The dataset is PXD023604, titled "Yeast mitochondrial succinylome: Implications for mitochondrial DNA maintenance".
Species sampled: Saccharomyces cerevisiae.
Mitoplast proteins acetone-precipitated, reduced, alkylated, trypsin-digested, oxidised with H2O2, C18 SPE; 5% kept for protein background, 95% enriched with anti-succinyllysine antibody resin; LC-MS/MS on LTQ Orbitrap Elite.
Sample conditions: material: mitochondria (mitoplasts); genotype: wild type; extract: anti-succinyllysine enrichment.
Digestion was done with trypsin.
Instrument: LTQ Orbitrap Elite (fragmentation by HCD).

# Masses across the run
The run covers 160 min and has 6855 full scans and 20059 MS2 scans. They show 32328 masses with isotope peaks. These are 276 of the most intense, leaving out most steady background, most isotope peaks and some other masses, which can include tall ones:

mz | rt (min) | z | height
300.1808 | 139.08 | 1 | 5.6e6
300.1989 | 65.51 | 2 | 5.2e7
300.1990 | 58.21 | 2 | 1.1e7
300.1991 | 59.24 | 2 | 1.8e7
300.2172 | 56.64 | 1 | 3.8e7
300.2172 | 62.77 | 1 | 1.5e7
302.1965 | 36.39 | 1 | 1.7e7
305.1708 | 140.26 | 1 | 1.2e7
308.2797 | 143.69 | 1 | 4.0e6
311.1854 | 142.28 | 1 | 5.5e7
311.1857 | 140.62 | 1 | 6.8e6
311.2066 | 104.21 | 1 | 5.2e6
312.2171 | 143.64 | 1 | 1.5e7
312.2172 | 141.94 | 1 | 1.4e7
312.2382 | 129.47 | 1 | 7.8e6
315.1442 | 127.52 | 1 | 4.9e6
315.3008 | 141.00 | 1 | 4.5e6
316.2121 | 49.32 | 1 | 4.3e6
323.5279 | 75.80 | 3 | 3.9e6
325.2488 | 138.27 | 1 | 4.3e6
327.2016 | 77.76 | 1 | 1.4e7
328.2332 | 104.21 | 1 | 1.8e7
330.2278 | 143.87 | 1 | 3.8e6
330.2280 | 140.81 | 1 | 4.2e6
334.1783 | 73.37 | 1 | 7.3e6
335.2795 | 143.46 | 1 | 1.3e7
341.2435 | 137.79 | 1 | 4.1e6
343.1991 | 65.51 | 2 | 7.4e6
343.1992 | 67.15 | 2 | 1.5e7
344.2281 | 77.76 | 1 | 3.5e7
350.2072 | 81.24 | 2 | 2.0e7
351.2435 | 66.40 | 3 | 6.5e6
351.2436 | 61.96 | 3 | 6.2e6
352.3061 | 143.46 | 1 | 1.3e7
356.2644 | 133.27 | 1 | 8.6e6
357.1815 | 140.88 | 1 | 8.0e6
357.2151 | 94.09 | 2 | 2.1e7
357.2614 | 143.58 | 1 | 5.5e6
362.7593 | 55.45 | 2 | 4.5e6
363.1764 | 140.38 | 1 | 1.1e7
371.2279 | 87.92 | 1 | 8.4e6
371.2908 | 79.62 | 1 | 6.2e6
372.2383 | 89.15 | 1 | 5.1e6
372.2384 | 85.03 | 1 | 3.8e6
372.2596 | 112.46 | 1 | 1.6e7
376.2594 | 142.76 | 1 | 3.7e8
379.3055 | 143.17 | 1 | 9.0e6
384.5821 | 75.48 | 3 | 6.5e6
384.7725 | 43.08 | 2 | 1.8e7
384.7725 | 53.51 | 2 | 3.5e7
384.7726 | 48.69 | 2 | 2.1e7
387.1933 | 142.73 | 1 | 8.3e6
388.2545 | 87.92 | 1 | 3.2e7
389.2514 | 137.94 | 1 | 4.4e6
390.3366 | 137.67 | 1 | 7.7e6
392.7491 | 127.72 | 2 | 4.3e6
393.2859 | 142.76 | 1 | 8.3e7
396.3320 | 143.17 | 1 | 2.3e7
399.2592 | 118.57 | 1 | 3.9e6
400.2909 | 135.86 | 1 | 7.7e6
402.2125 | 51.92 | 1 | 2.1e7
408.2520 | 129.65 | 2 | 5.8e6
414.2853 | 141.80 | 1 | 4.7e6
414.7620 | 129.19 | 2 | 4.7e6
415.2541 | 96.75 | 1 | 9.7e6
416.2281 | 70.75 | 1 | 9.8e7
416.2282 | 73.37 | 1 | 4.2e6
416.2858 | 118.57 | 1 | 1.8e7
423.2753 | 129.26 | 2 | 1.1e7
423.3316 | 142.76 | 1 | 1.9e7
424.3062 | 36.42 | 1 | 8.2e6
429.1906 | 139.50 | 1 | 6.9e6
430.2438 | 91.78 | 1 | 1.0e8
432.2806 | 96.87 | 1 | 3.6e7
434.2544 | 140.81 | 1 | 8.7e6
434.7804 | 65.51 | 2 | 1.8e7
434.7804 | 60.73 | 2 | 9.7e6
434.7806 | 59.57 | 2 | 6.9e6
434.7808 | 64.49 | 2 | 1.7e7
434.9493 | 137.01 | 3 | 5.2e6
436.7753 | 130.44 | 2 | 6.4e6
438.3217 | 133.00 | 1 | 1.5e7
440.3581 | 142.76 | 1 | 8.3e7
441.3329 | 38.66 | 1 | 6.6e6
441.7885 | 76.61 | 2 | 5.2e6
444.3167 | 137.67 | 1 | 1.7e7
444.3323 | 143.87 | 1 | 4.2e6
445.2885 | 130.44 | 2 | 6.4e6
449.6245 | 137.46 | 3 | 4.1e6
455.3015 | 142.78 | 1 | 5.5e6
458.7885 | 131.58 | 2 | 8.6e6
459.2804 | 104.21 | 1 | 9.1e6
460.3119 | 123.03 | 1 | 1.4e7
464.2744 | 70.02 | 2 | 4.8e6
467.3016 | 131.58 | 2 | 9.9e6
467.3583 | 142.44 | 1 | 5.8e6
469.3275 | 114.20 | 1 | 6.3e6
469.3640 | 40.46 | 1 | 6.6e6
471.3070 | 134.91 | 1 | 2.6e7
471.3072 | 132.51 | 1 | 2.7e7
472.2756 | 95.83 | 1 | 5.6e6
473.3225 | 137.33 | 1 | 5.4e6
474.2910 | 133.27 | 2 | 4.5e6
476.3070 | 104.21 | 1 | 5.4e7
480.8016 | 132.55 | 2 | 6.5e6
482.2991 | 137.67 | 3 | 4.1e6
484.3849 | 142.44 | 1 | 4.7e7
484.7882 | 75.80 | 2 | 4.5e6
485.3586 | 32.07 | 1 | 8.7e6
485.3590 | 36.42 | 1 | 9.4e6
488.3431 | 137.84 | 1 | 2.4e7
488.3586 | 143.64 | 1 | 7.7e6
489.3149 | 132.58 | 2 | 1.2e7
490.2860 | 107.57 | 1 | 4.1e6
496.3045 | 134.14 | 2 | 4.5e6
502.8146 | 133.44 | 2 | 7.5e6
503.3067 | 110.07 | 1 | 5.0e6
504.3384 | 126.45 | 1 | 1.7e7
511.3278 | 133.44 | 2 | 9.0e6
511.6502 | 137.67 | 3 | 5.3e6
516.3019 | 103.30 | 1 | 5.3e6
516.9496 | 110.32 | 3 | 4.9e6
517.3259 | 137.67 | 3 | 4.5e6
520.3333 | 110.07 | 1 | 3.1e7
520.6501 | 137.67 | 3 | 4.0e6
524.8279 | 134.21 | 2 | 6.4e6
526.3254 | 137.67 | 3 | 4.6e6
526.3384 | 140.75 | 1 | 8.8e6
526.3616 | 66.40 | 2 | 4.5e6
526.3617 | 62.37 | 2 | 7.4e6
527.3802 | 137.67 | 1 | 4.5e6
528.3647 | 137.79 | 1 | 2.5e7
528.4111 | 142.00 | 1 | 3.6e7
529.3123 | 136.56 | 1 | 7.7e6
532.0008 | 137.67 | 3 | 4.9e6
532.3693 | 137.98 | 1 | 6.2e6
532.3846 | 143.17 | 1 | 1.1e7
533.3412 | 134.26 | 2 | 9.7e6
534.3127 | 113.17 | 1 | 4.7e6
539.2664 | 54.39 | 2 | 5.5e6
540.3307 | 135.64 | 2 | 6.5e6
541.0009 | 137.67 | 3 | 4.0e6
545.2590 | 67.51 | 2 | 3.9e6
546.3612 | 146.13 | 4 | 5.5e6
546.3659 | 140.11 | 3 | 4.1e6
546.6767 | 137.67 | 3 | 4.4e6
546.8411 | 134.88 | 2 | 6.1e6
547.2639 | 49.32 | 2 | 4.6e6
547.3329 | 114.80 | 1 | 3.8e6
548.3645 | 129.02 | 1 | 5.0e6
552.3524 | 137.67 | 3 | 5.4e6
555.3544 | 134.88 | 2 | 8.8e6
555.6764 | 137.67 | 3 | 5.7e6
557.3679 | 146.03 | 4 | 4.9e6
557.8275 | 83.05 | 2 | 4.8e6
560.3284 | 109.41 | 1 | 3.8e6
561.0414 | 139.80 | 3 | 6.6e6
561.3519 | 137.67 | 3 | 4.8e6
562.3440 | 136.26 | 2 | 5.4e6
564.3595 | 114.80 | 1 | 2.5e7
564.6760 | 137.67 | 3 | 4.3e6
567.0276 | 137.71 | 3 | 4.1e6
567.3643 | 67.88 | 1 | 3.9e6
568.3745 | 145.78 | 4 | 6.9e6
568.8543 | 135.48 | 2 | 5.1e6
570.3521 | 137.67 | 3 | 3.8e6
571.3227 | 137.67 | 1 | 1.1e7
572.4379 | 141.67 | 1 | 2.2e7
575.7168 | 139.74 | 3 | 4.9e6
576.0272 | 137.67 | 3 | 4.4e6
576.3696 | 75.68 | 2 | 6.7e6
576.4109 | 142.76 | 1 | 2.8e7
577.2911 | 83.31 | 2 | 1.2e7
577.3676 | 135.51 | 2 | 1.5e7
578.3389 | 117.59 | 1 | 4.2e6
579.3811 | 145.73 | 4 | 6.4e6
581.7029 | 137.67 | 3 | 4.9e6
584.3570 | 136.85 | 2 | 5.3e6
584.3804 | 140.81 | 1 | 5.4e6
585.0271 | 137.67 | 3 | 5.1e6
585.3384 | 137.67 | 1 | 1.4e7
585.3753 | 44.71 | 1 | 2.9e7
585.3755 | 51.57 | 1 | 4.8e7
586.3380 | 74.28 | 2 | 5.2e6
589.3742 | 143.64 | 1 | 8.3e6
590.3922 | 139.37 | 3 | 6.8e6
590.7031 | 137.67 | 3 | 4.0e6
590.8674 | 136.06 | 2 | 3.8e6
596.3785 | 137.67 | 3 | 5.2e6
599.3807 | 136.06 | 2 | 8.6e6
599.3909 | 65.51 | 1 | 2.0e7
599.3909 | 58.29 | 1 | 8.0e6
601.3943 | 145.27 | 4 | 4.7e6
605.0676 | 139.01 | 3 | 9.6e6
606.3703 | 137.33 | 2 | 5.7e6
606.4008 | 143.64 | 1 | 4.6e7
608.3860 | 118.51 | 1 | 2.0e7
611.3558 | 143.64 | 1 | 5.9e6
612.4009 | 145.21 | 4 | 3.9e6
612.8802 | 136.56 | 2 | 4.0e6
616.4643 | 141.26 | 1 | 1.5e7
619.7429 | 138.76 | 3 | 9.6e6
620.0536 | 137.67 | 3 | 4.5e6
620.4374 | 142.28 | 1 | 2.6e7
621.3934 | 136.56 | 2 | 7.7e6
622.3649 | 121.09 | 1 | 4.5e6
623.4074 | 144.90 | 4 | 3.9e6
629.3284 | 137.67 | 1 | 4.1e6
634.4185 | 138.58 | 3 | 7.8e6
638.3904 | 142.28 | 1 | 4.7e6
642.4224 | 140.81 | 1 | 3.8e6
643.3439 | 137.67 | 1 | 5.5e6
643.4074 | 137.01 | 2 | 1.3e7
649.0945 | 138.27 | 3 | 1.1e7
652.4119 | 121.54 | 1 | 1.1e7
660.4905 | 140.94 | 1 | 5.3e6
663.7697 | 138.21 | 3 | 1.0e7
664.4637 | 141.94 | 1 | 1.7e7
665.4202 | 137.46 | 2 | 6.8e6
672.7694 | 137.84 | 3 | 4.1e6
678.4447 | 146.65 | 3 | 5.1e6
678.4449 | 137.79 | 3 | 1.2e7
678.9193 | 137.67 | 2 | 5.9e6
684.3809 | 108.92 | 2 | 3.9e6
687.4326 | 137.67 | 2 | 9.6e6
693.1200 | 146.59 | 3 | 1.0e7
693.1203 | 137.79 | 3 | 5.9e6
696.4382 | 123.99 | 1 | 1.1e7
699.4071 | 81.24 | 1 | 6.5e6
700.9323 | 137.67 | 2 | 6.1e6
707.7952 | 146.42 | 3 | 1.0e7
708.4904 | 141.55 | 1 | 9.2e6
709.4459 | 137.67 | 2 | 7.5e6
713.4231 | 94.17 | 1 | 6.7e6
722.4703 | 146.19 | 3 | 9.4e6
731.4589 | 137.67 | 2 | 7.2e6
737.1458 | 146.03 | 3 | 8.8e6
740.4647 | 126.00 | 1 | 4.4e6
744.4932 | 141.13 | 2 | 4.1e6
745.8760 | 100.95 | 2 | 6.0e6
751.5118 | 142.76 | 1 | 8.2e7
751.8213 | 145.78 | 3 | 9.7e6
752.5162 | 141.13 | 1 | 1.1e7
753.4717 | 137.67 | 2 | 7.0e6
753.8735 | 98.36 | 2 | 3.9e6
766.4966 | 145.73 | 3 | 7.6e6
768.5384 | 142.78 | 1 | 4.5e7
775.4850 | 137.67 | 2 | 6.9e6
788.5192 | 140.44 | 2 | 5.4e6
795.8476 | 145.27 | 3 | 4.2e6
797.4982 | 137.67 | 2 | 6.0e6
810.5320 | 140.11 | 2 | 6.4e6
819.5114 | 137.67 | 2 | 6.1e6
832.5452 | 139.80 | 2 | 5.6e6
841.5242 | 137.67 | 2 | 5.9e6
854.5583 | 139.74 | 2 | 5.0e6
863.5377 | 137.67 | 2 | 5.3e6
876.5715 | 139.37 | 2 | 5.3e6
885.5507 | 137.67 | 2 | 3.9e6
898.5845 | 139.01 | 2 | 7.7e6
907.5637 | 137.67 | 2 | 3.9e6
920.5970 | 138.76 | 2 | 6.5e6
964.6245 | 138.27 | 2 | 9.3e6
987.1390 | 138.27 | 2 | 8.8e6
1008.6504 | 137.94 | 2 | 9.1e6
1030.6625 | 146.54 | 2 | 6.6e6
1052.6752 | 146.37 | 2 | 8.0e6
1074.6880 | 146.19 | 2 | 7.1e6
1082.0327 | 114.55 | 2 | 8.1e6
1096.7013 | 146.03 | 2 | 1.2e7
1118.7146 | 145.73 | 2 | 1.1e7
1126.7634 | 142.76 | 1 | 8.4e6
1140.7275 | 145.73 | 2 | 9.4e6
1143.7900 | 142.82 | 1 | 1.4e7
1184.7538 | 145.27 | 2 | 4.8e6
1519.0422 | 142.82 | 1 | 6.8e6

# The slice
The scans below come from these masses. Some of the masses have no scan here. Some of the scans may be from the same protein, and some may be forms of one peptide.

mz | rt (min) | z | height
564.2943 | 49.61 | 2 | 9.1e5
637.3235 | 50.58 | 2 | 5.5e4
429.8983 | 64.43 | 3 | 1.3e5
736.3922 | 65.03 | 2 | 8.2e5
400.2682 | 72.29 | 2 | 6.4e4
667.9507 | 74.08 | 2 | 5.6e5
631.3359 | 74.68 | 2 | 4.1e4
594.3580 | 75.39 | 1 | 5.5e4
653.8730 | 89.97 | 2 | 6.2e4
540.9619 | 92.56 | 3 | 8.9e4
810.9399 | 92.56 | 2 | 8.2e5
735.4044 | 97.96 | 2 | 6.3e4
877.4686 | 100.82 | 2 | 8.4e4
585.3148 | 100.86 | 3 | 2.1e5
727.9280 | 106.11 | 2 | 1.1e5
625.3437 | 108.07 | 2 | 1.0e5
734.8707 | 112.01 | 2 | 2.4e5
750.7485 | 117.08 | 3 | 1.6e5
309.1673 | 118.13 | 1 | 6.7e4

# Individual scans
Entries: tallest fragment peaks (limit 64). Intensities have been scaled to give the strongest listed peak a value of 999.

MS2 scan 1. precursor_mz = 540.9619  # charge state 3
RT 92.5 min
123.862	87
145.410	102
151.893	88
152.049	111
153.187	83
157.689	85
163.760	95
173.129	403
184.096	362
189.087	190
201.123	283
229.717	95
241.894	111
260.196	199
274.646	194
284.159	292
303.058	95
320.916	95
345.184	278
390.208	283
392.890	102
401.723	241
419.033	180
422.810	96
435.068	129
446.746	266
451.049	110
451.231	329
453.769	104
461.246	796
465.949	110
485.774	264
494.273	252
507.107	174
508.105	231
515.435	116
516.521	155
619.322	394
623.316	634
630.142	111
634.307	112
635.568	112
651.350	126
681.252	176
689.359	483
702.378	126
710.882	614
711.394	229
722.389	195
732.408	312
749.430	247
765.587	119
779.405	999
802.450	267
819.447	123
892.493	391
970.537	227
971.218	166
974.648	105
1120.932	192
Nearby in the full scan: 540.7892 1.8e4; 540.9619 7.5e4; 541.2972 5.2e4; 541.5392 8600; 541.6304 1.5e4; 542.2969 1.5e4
First choice: SLPQGPAPAIK[+100.0160]ANTR [90%]
Source protein: ATP synthase subunit f, mitochondrial (ATP17, Q06405)
Assignments: 173.129 [a2], 201.123 [b2], 345.184 [y5(2+)], 390.208 [y3], 401.723 [y6(2+)], 451.231 [int PQGPA], 461.246 [y4], 485.774 [y8(2+)], 651.350 [b7], 689.359 [y5], 702.378 [y13-NH3(2+)], 710.882 [y13(2+)], 802.450 [y6], 819.447 [b9], 970.537 [y8]

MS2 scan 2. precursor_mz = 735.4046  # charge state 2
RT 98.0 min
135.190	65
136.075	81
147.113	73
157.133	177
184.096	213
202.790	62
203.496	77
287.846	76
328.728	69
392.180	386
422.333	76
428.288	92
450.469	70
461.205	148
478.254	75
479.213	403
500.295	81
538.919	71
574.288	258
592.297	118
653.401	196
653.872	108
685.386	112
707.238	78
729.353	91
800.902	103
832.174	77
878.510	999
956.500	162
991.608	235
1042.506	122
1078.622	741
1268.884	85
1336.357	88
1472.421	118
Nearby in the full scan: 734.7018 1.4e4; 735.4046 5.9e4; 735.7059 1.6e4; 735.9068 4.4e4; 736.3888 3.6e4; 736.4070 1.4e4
First choice: YK[+100.0160]SLPQGPAPAIK [90%]
Source protein: ATP synthase subunit f, mitochondrial (ATP17, Q06405)
Assignments: 136.075 [imm. Y], 147.113 [y1], 392.180 [b2], 428.288 [y4], 461.205 [b3-H2O], 479.213 [b3], 574.288 [b4-H2O], 592.297 [b4], 653.401 [y7], 653.872 [y12(2+)], 878.510 [y9], 991.608 [y10], 1042.506 [b9], 1078.622 [y11]

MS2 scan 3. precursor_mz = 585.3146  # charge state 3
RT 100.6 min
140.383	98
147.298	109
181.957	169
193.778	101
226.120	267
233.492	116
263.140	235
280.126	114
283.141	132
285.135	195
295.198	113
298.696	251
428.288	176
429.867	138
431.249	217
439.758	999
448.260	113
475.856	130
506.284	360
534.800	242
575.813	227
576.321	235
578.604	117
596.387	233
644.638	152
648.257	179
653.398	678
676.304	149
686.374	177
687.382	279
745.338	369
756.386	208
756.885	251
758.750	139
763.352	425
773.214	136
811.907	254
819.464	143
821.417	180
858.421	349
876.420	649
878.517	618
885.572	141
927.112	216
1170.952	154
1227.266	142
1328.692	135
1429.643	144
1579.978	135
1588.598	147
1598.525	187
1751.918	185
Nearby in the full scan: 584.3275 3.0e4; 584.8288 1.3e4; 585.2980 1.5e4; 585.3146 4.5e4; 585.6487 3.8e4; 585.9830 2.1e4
Against scan 2, the neutral mass is about 284.13 Da heavier. The peaks in common include that scan's y4, y7 and y9. Moved by the same mass: that scan's b2 to 676.304 (b4 here), b3 to 763.352 (b5 here), b4 to 876.420 (b6 here).
First choice: HFYK[+100.0160]SLPQGPAPAIK [90%]
Source protein: ATP synthase subunit f, mitochondrial (ATP17, Q06405)
Assignments: 226.120 [int PQ], 283.141 [int PQG], 285.135 [b2], 298.696 [y6(2+)], 428.288 [y4], 431.249 [y9-NH3(2+)], 439.758 [y9(2+)], 596.387 [y6], 653.398 [y7], 676.304 [b4], 745.338 [b5-H2O], 763.352 [b5], 858.421 [b6-H2O], 876.420 [b6], 878.517 [y9]

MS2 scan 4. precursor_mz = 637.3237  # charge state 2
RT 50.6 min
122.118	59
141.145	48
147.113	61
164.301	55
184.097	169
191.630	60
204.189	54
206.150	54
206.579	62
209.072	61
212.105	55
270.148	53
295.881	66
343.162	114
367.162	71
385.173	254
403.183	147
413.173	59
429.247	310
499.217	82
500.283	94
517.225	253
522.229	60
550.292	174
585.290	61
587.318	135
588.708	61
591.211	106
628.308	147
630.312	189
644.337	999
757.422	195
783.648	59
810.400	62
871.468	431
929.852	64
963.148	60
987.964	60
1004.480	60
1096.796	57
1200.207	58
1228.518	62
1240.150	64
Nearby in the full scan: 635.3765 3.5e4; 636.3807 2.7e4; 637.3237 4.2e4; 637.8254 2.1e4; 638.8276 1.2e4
First choice: SSK[+100.0160]NIGSAPNAK [90%]
Source protein: ATP synthase subunit f, mitochondrial (ATP17, Q06405)
Assignments: 147.113 [y1], 212.105 [int PN], 343.162 [int K[+100.0160]N], 385.173 [b3-H2O], 403.183 [b3], 429.247 [y4], 499.217 [b4-H2O], 500.283 [y5], 517.225 [b4], 550.292 [y10(2+)], 585.290 [y11-NH3(2+)], 587.318 [y6], 630.312 [b5], 644.337 [y7], 757.422 [y8], 871.468 [y9]

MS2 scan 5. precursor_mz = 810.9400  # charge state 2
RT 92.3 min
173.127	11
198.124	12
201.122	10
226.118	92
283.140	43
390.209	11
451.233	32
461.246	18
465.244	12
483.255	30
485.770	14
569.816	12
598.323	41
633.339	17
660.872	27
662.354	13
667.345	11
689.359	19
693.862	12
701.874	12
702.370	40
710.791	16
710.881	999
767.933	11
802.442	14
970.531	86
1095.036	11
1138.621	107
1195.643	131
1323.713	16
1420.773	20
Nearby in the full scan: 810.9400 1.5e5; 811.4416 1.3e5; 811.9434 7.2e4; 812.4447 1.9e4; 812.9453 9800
The same neutral mass as scan 1, at another charge and at about the same time. Recurring here: scan 1's b2, y3, y4, y5, y6, y8, y8(2+) and y13(2+).
First choice: SLPQGPAPAIK[+100.0160]ANTR [99%]
Source protein: ATP synthase subunit f, mitochondrial (ATP17, Q06405)
Assignments: 173.127 [a2], 198.124 [int PQ-CO], 201.122 [b2], 226.118 [int PQ], 283.140 [int PQG], 390.209 [y3], 451.233 [int PQGPA], 461.246 [y4], 465.244 [b5-H2O], 483.255 [b5], 485.770 [y8(2+)], 569.816 [y10(2+)], 598.323 [y11(2+)], 633.339 [b7-H2O], 662.354 [y12(2+)], 689.359 [y5], 701.874 [y13-H2O(2+)], 702.370 [y13-NH3(2+)], 710.881 [y13(2+)], 802.442 [y6], 970.531 [y8], 1138.621 [y10], 1195.643 [y11], 1323.713 [y12]

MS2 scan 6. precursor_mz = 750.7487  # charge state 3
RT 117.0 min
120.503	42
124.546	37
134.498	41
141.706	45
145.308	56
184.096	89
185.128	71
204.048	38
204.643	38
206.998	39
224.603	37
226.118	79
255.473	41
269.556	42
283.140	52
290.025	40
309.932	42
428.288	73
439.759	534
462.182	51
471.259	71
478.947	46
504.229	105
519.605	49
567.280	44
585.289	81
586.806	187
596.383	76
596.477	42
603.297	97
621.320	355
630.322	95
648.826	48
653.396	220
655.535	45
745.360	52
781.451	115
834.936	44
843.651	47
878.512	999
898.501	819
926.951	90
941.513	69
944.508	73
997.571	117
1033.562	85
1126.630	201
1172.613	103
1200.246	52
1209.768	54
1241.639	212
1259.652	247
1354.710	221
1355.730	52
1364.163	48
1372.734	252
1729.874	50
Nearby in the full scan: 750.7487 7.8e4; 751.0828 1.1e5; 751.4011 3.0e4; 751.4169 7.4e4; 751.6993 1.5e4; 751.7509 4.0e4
Against scan 3, this peptide measures about 496.30 Da heavier. The peaks in common include scan 3's y4, y6, y7, y9 and y9(2+). Moved by the same mass: that scan's b4 to 1172.613 (b9 here), b5 to 1259.652 (b10 here), b6 to 1372.734 (b11 here).
First choice: IANVVHFYK[+100.0160]SLPQGPAPAIK [90%]
Source protein: ATP synthase subunit f, mitochondrial (ATP17, Q06405)
Assignments: 185.128 [b2], 226.118 [int PQ], 283.140 [int PQG], 428.288 [y4], 439.759 [y9(2+)], 586.806 [b9(2+)], 596.383 [y6], 621.320 [b10-H2O(2+)], 630.322 [b10(2+)], 653.396 [y7], 781.451 [y8], 878.512 [y9], 944.508 [b8], 1033.562 [y18(2+)], 1172.613 [b9], 1241.639 [b10-H2O], 1259.652 [b10], 1354.710 [b11-H2O], 1372.734 [b11]

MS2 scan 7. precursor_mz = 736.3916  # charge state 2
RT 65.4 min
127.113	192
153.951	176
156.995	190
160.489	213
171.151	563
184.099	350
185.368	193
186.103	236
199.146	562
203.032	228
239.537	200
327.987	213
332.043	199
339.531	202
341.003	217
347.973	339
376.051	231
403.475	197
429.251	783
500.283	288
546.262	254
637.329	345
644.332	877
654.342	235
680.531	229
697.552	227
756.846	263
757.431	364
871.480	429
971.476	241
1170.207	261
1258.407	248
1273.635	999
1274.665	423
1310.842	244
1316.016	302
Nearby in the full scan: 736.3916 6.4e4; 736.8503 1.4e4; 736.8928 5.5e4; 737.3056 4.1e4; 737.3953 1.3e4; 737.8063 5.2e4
Compared with scan 4, the neutral mass is about 198.14 Da heavier. Shared peaks include that scan's y4, y5, y7, y8 and y9.
First choice: VVSSK[+100.0160]NIGSAPNAK [90%]
Source protein: ATP synthase subunit f, mitochondrial (ATP17, Q06405)
Assignments: 171.151 [a2], 199.146 [b2], 429.251 [y4], 500.283 [y5], 637.329 [y12(2+)], 644.332 [y7], 654.342 [b13-H2O(2+)], 757.431 [y8], 871.480 [y9], 1273.635 [y12]

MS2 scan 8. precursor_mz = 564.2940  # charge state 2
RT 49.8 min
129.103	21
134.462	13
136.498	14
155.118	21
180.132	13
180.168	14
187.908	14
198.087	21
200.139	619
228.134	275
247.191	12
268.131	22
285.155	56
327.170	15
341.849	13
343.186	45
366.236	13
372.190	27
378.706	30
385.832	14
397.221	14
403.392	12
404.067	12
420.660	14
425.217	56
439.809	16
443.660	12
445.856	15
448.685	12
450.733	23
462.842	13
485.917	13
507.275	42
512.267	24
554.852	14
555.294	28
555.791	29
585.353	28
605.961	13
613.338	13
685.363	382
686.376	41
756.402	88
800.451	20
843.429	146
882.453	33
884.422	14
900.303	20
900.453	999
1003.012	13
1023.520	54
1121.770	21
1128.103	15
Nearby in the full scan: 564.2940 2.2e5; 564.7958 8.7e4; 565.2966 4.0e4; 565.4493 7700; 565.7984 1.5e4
First choice: NIGSAPNAK[+100.0160]R [99%]
Source protein: ATP synthase subunit f, mitochondrial (ATP17, Q06405)
Assignments: 200.139 [a2], 228.134 [b2], 268.131 [b3-NH3], 285.155 [b3], 343.186 [y5(2+)], 372.190 [b4], 378.706 [y6(2+)], 425.217 [b5-H2O], 450.733 [y8(2+)], 507.275 [y9(2+)], 555.294 [precursor-H2O(2+)], 555.791 [precursor-NH3(2+)], 685.363 [y5], 756.402 [y6], 843.429 [y7], 882.453 [y8-H2O], 900.453 [y8]

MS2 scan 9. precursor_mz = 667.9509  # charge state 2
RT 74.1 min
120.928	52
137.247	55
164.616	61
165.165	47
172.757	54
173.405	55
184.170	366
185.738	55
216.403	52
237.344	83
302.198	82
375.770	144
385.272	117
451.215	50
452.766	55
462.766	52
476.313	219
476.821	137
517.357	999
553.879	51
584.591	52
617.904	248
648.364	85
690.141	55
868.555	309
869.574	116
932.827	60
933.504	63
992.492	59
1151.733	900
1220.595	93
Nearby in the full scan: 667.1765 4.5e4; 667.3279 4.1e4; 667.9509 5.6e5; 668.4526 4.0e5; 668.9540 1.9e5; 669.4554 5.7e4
First choice: unidentified

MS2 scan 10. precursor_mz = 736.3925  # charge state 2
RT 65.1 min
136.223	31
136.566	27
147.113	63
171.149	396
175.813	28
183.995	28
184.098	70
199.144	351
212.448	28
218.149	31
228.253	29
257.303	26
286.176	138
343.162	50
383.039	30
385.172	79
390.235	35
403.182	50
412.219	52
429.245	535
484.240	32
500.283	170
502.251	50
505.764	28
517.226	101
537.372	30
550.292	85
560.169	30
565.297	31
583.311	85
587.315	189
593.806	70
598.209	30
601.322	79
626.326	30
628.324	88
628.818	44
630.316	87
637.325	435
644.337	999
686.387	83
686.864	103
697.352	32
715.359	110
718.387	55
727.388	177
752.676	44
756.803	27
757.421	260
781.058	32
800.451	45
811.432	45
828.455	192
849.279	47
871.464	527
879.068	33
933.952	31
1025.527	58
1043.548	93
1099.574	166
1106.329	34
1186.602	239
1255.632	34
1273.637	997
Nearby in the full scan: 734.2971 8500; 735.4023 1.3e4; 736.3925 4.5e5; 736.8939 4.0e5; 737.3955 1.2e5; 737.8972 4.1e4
The same precursor as scan 7 and at about the same time. The peaks in common include that scan's b2, y4, y5, y7, y8, y9, y12 and y12(2+).
First choice: VVSSK[+100.0160]NIGSAPNAK [99%]
Source protein: ATP synthase subunit f, mitochondrial (ATP17, Q06405)
Assignments: 147.113 [y1], 171.149 [a2], 199.144 [b2], 218.149 [y2], 286.176 [b3], 343.162 [int K[+100.0160]N], 385.172 [int SSK[+100.0160]-H2O], 403.182 [int SSK[+100.0160]], 412.219 [y4-NH3], 429.245 [y4], 500.283 [y5], 502.251 [int VSSK[+100.0160]], 517.226 [int SSK[+100.0160]N], 550.292 [y10(2+)], 583.311 [b5-H2O], 587.315 [y6], 593.806 [y11(2+)], 601.322 [b5], 626.326 [y7-H2O], 628.324 [y12-H2O(2+)], 637.325 [y12(2+)], 644.337 [y7], 686.864 [y13(2+)], 697.352 [b6-H2O], 715.359 [b6], 727.388 [precursor-H2O(2+)], 757.421 [y8], 800.451 [a7], 828.455 [b7], 871.464 [y9], 1025.527 [b10-H2O], 1043.548 [b10], 1099.574 [y10], 1186.602 [y11], 1255.632 [y12-H2O], 1273.637 [y12]

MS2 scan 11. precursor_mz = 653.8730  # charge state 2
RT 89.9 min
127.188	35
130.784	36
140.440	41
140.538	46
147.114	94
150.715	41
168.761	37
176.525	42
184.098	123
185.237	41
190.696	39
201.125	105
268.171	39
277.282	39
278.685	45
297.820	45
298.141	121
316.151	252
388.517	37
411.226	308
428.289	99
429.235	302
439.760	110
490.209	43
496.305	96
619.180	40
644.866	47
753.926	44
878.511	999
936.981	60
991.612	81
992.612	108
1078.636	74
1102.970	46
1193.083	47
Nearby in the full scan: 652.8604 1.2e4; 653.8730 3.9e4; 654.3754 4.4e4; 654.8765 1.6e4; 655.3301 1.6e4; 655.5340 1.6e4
First choice: K[+100.0160]SLPQGPAPAIK [40%]
Source protein: ATP synthase subunit f, mitochondrial (ATP17, Q06405), if the peptide is right
Assignments: 147.114 [y1], 201.125 [a1], 298.141 [b2-H2O], 316.151 [b2], 411.226 [b3-H2O], 428.289 [y4], 429.235 [b3], 439.760 [y9(2+)], 496.305 [y10(2+)], 644.866 [precursor-H2O(2+)], 878.511 [y9], 991.612 [y10], 1078.636 [y11]

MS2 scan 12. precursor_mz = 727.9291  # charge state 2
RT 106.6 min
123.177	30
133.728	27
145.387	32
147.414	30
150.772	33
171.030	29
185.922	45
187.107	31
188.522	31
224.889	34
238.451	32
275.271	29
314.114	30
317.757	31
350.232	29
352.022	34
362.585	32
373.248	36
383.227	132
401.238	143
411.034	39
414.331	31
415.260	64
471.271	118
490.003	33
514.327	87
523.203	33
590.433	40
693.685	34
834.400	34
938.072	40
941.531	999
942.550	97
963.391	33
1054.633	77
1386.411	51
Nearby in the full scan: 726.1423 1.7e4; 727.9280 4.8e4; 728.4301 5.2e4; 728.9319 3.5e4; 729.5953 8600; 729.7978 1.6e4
First choice: VSTLIPPKVVSSK[+100.0160] [30%]; else VSTLIPPK[+100.0160]VVSSK [5%]
The peaks do not settle the modification site.
Source protein: ATP synthase subunit f, mitochondrial (ATP17, Q06405), if the peptide is right
Assignments, assuming the first: 187.107 [b2], 373.248 [a4], 383.227 [b4-H2O], 401.238 [b4], 415.260 [int STLI], 471.271 [y8(2+)], 514.327 [b5], 941.531 [y8], 1054.633 [y9]

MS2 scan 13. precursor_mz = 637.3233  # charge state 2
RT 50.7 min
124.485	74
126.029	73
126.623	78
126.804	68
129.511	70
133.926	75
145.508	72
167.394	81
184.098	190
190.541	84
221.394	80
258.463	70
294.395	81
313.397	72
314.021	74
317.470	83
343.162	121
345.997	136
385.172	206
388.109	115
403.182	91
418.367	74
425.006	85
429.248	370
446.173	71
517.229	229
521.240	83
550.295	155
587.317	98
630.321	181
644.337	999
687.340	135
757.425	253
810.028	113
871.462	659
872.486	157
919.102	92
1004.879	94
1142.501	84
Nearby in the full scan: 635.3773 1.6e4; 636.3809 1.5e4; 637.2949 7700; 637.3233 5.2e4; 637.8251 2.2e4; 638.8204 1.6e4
Same precursor as scan 4 and at about the same time. Shared peaks include that scan's b4, b5, y4, y6, y7, y8, y9 and y10(2+).
First choice: SSK[+100.0160]NIGSAPNAK [90%]
Source protein: ATP synthase subunit f, mitochondrial (ATP17, Q06405)
Assignments: 343.162 [int K[+100.0160]N], 385.172 [b3-H2O], 403.182 [b3], 429.248 [y4], 517.229 [b4], 550.295 [y10(2+)], 587.317 [y6], 630.321 [b5], 644.337 [y7], 687.340 [b6], 757.425 [y8], 871.462 [y9]

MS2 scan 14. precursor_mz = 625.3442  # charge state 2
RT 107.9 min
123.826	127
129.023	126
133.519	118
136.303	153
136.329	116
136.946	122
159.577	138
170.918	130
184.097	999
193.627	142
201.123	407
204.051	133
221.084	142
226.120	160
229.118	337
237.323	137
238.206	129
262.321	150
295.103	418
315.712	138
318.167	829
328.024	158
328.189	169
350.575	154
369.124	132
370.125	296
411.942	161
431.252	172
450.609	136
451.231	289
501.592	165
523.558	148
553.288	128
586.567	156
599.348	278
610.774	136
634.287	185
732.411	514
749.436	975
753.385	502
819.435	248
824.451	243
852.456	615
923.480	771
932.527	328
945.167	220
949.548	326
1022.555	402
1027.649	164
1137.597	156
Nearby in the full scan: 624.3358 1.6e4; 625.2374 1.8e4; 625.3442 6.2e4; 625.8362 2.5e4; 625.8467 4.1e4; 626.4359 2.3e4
First choice: SLPQGPAPAIK[+100.0160]A [40%]
Source protein: ATP synthase subunit f, mitochondrial (ATP17, Q06405), if the peptide is right
Assignments: 201.123 [b2], 318.167 [y2], 431.252 [y3], 599.348 [y5], 819.435 [b9], 824.451 [y8], 932.527 [b10]

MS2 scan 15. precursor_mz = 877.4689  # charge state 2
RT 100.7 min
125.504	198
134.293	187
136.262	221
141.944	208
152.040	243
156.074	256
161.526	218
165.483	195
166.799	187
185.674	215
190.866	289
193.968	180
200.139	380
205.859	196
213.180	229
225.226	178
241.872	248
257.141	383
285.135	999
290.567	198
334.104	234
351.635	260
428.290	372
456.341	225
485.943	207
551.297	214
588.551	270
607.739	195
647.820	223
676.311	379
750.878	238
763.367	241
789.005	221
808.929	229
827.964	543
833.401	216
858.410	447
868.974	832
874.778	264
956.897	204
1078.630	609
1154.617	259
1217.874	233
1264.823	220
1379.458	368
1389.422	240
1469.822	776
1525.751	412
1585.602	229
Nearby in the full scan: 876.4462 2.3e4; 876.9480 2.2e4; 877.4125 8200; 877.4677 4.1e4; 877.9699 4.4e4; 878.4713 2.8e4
First choice: HFYK[+100.0160]SLPQGPAPAIK [40%]
Source protein: ATP synthase subunit f, mitochondrial (ATP17, Q06405), if the peptide is right
Assignments: 257.141 [a2], 285.135 [b2], 428.290 [y4], 676.311 [b4], 808.929 [y14(2+)], 858.410 [b6-H2O], 1078.630 [y11], 1469.822 [y13]

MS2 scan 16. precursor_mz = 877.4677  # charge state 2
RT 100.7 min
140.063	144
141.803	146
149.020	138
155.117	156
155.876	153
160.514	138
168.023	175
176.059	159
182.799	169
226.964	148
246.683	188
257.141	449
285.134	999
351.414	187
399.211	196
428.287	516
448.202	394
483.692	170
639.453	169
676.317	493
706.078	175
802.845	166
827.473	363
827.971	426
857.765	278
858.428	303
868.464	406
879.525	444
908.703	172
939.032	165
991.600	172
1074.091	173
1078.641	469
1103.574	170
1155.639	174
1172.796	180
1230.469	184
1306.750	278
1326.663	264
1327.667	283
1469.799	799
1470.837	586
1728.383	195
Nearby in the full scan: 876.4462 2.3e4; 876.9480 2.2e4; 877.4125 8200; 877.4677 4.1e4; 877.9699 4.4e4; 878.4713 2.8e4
First choice: HFYK[+100.0160]SLPQGPAPAIK [40%]
Source protein: ATP synthase subunit f, mitochondrial (ATP17, Q06405), if the peptide is right
Assignments: 257.141 [a2], 285.134 [b2], 428.287 [y4], 448.202 [b3], 676.317 [b4], 858.428 [b6-H2O], 868.464 [precursor-H2O(2+)], 991.600 [y10], 1078.641 [y11], 1306.750 [y12], 1326.663 [b11], 1327.667 [b11 M+1], 1469.799 [y13]

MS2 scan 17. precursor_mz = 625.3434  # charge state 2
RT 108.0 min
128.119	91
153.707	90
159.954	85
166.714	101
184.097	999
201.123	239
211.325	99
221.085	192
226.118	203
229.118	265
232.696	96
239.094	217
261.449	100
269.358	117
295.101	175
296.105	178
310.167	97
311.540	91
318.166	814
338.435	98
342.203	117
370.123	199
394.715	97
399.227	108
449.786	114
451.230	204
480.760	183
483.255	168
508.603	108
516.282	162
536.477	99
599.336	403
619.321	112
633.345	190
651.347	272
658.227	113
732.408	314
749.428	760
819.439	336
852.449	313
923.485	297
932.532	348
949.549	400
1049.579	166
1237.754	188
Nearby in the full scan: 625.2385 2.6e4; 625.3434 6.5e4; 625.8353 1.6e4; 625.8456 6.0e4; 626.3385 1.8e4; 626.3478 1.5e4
First choice: SLPQGPAPAIK[+100.0160]A [40%]
Source protein: ATP synthase subunit f, mitochondrial (ATP17, Q06405), if the peptide is right
Assignments: 201.123 [b2], 226.118 [int GPA], 318.166 [y2], 451.230 [int PQGPA], 483.255 [b5], 599.336 [y5], 633.345 [b7-H2O], 651.347 [b7], 819.439 [b9], 932.532 [b10], 1049.579 [y10]

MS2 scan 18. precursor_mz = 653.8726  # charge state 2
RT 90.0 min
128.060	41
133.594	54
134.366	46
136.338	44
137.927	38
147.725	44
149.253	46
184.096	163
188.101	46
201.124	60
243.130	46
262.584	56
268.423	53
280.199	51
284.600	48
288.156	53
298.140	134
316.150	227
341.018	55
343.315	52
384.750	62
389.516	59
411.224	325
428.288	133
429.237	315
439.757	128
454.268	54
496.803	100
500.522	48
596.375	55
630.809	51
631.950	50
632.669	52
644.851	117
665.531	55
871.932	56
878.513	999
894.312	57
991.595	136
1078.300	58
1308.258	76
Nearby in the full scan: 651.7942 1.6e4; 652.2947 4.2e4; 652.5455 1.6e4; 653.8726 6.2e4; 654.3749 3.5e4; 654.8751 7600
First choice: K[+100.0160]SLPQGPAPAIK [40%]
Source protein: ATP synthase subunit f, mitochondrial (ATP17, Q06405), if the peptide is right
Assignments: 201.124 [a1], 288.156 [a2], 298.140 [b2-H2O], 316.150 [b2], 411.224 [b3-H2O], 428.288 [y4], 429.237 [b3], 439.757 [y9(2+)], 596.375 [y6], 878.513 [y9], 991.595 [y10]

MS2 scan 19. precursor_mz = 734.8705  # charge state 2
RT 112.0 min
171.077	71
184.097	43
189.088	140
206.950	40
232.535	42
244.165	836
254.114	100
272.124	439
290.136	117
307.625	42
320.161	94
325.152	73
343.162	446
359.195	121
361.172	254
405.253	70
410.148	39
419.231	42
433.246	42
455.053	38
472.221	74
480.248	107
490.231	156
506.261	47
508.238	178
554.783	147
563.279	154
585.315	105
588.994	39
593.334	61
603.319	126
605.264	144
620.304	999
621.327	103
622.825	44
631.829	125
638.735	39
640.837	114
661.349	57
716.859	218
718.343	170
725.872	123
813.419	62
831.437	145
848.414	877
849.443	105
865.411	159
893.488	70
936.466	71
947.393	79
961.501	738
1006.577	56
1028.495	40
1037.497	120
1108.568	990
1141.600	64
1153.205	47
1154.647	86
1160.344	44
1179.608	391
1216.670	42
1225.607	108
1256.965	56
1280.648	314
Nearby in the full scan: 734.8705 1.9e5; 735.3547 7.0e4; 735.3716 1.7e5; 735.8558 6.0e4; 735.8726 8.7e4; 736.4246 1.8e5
First choice: STTAFLK[+100.0160]GGFDPK [99%]
Source protein: Mitochondrial import inner membrane translocase subunit TIM14 (PAM18, Q07914)
Assignments: 171.077 [b2-H2O], 189.088 [b2], 244.165 [y2], 272.124 [b3-H2O], 290.136 [b3], 320.161 [int TAF], 343.162 [b4-H2O], 359.195 [y3], 361.172 [b4], 433.246 [int TAFL], 480.248 [a5], 490.231 [b5-H2O], 506.261 [y4], 508.238 [b5], 554.783 [y9(2+)], 563.279 [y5], 593.334 [a6], 603.319 [b6-H2O], 620.304 [y6], 621.327 [b6], 631.829 [y11-H2O(2+)], 640.837 [y11(2+)], 725.872 [precursor-H2O(2+)], 831.437 [b7-H2O], 848.414 [y7], 849.443 [b7], 961.501 [y8], 1108.568 [y9], 1179.608 [y10], 1280.648 [y11]

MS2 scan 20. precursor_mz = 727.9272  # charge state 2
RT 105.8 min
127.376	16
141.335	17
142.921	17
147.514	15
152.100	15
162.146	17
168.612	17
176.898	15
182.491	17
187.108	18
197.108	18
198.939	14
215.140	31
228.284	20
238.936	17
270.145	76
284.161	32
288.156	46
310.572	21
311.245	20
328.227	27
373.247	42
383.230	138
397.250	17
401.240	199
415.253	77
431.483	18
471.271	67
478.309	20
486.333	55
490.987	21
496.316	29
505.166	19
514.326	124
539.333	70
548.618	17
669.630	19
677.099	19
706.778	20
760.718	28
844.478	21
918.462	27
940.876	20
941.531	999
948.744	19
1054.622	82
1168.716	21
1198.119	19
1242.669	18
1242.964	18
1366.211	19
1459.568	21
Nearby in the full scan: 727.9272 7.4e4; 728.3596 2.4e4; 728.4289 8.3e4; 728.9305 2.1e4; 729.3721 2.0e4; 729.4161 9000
First choice: VSTLIPPKVVSSK[+100.0160] [30%]; else VSTLIPPK[+100.0160]VVSSK [10%]
The peaks do not settle the modification site.
Source protein: ATP synthase subunit f, mitochondrial (ATP17, Q06405), if the peptide is right
Assignments, assuming the first: 187.108 [b2], 215.140 [int TL], 270.145 [b3-H2O], 288.156 [b3], 373.247 [a4], 383.230 [b4-H2O], 401.240 [b4], 471.271 [y8(2+)], 486.333 [a5], 496.316 [b5-H2O], 514.326 [b5], 844.478 [y7], 941.531 [y8], 1054.622 [y9]

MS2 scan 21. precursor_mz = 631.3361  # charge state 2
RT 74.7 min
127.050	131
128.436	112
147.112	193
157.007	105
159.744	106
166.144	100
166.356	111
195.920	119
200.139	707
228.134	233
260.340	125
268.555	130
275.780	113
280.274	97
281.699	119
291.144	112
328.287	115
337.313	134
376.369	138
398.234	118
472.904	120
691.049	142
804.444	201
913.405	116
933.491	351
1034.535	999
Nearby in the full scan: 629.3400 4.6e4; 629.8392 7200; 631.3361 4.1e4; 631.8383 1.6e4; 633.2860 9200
First choice: NLTENTLTK[+100.0160]K [40%]
Source protein: Mitochondrial import inner membrane translocase subunit TIM14 (PAM18, Q07914), if the peptide is right
Assignments: 147.112 [y1], 200.139 [a2], 228.134 [b2], 804.444 [y6], 933.491 [y7], 1034.535 [y8]

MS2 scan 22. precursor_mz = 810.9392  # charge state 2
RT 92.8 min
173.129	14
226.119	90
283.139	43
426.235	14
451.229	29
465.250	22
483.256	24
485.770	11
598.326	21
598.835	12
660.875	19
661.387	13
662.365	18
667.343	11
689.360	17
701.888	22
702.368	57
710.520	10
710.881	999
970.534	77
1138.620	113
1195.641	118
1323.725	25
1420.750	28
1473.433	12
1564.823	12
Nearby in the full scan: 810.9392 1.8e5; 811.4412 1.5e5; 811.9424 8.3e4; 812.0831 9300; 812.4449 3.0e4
Same neutral mass as scan 1, in a different charge state and at about the same time. Shared peaks include scan 1's y5, y8, y8(2+) and y13(2+).
First choice: SLPQGPAPAIK[+100.0160]ANTR [90%]
Source protein: ATP synthase subunit f, mitochondrial (ATP17, Q06405)
Assignments: 173.129 [a2], 226.119 [int PQ], 283.139 [int PQG], 426.235 [b4], 451.229 [int PQGPA], 465.250 [b5-H2O], 483.256 [b5], 485.770 [y8(2+)], 598.326 [y11(2+)], 689.360 [y5], 702.368 [y13-NH3(2+)], 710.881 [y13(2+)], 970.534 [y8], 1138.620 [y10], 1195.641 [y11], 1420.750 [y13]

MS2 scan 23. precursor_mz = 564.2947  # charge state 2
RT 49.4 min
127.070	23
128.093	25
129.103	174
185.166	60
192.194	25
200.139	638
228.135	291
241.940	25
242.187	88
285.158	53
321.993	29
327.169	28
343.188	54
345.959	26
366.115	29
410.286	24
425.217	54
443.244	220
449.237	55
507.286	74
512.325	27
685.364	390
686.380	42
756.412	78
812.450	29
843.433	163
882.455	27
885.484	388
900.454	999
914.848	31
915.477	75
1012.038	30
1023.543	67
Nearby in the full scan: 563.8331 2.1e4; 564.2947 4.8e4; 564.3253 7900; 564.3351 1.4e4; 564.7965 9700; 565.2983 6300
Same precursor as scan 8 and at about the same time. Recurring here: scan 8's b2, b3, y5, y5(2+), y7 and y8.
First choice: NIGSAPNAK[+100.0160]R [90%]
Source protein: ATP synthase subunit f, mitochondrial (ATP17, Q06405)
Assignments: 200.139 [a2], 228.135 [b2], 285.158 [b3], 343.188 [y5(2+)], 425.217 [b5-H2O], 685.364 [y5], 843.433 [y7], 900.454 [y8]

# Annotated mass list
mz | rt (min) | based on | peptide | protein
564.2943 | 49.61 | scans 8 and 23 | NIGSAPNAK[+100.0160]R | ATP17
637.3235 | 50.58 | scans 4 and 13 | SSK[+100.0160]NIGSAPNAK | ATP17
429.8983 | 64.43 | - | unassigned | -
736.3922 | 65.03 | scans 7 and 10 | VVSSK[+100.0160]NIGSAPNAK | ATP17
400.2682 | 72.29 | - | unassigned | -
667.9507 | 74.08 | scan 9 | unassigned | -
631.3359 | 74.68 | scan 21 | NLTENTLTK[+100.0160]K (only a guess) | PAM18, if the peptide is right
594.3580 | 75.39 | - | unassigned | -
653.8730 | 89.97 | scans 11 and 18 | K[+100.0160]SLPQGPAPAIK (only a guess) | ATP17, if the peptide is right
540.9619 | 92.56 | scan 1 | SLPQGPAPAIK[+100.0160]ANTR | ATP17
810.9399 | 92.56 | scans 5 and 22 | SLPQGPAPAIK[+100.0160]ANTR | ATP17
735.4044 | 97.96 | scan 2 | YK[+100.0160]SLPQGPAPAIK | ATP17
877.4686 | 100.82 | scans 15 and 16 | HFYK[+100.0160]SLPQGPAPAIK (only a guess) | ATP17, if the peptide is right
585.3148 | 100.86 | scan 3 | HFYK[+100.0160]SLPQGPAPAIK | ATP17
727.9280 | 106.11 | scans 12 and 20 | VSTLIPPKVVSSK[+100.0160] (only a guess) | ATP17, if the peptide is right
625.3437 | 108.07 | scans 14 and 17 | SLPQGPAPAIK[+100.0160]A (only a guess) | ATP17, if the peptide is right
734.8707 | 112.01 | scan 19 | STTAFLK[+100.0160]GGFDPK | PAM18
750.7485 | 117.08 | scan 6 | IANVVHFYK[+100.0160]SLPQGPAPAIK | ATP17
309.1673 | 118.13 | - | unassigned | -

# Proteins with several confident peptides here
- Scans 1, 2, 3, 4, 5, 6, 7, 8, 10, 13, 22 and 23: 7 peptides of ATP synthase subunit f, mitochondrial (ATP17, Q06405). These scans cover residues 15-53 of its 101 residues. Scans 11, 12, 14, 15, 16, 17, 18 and 20 may belong here too.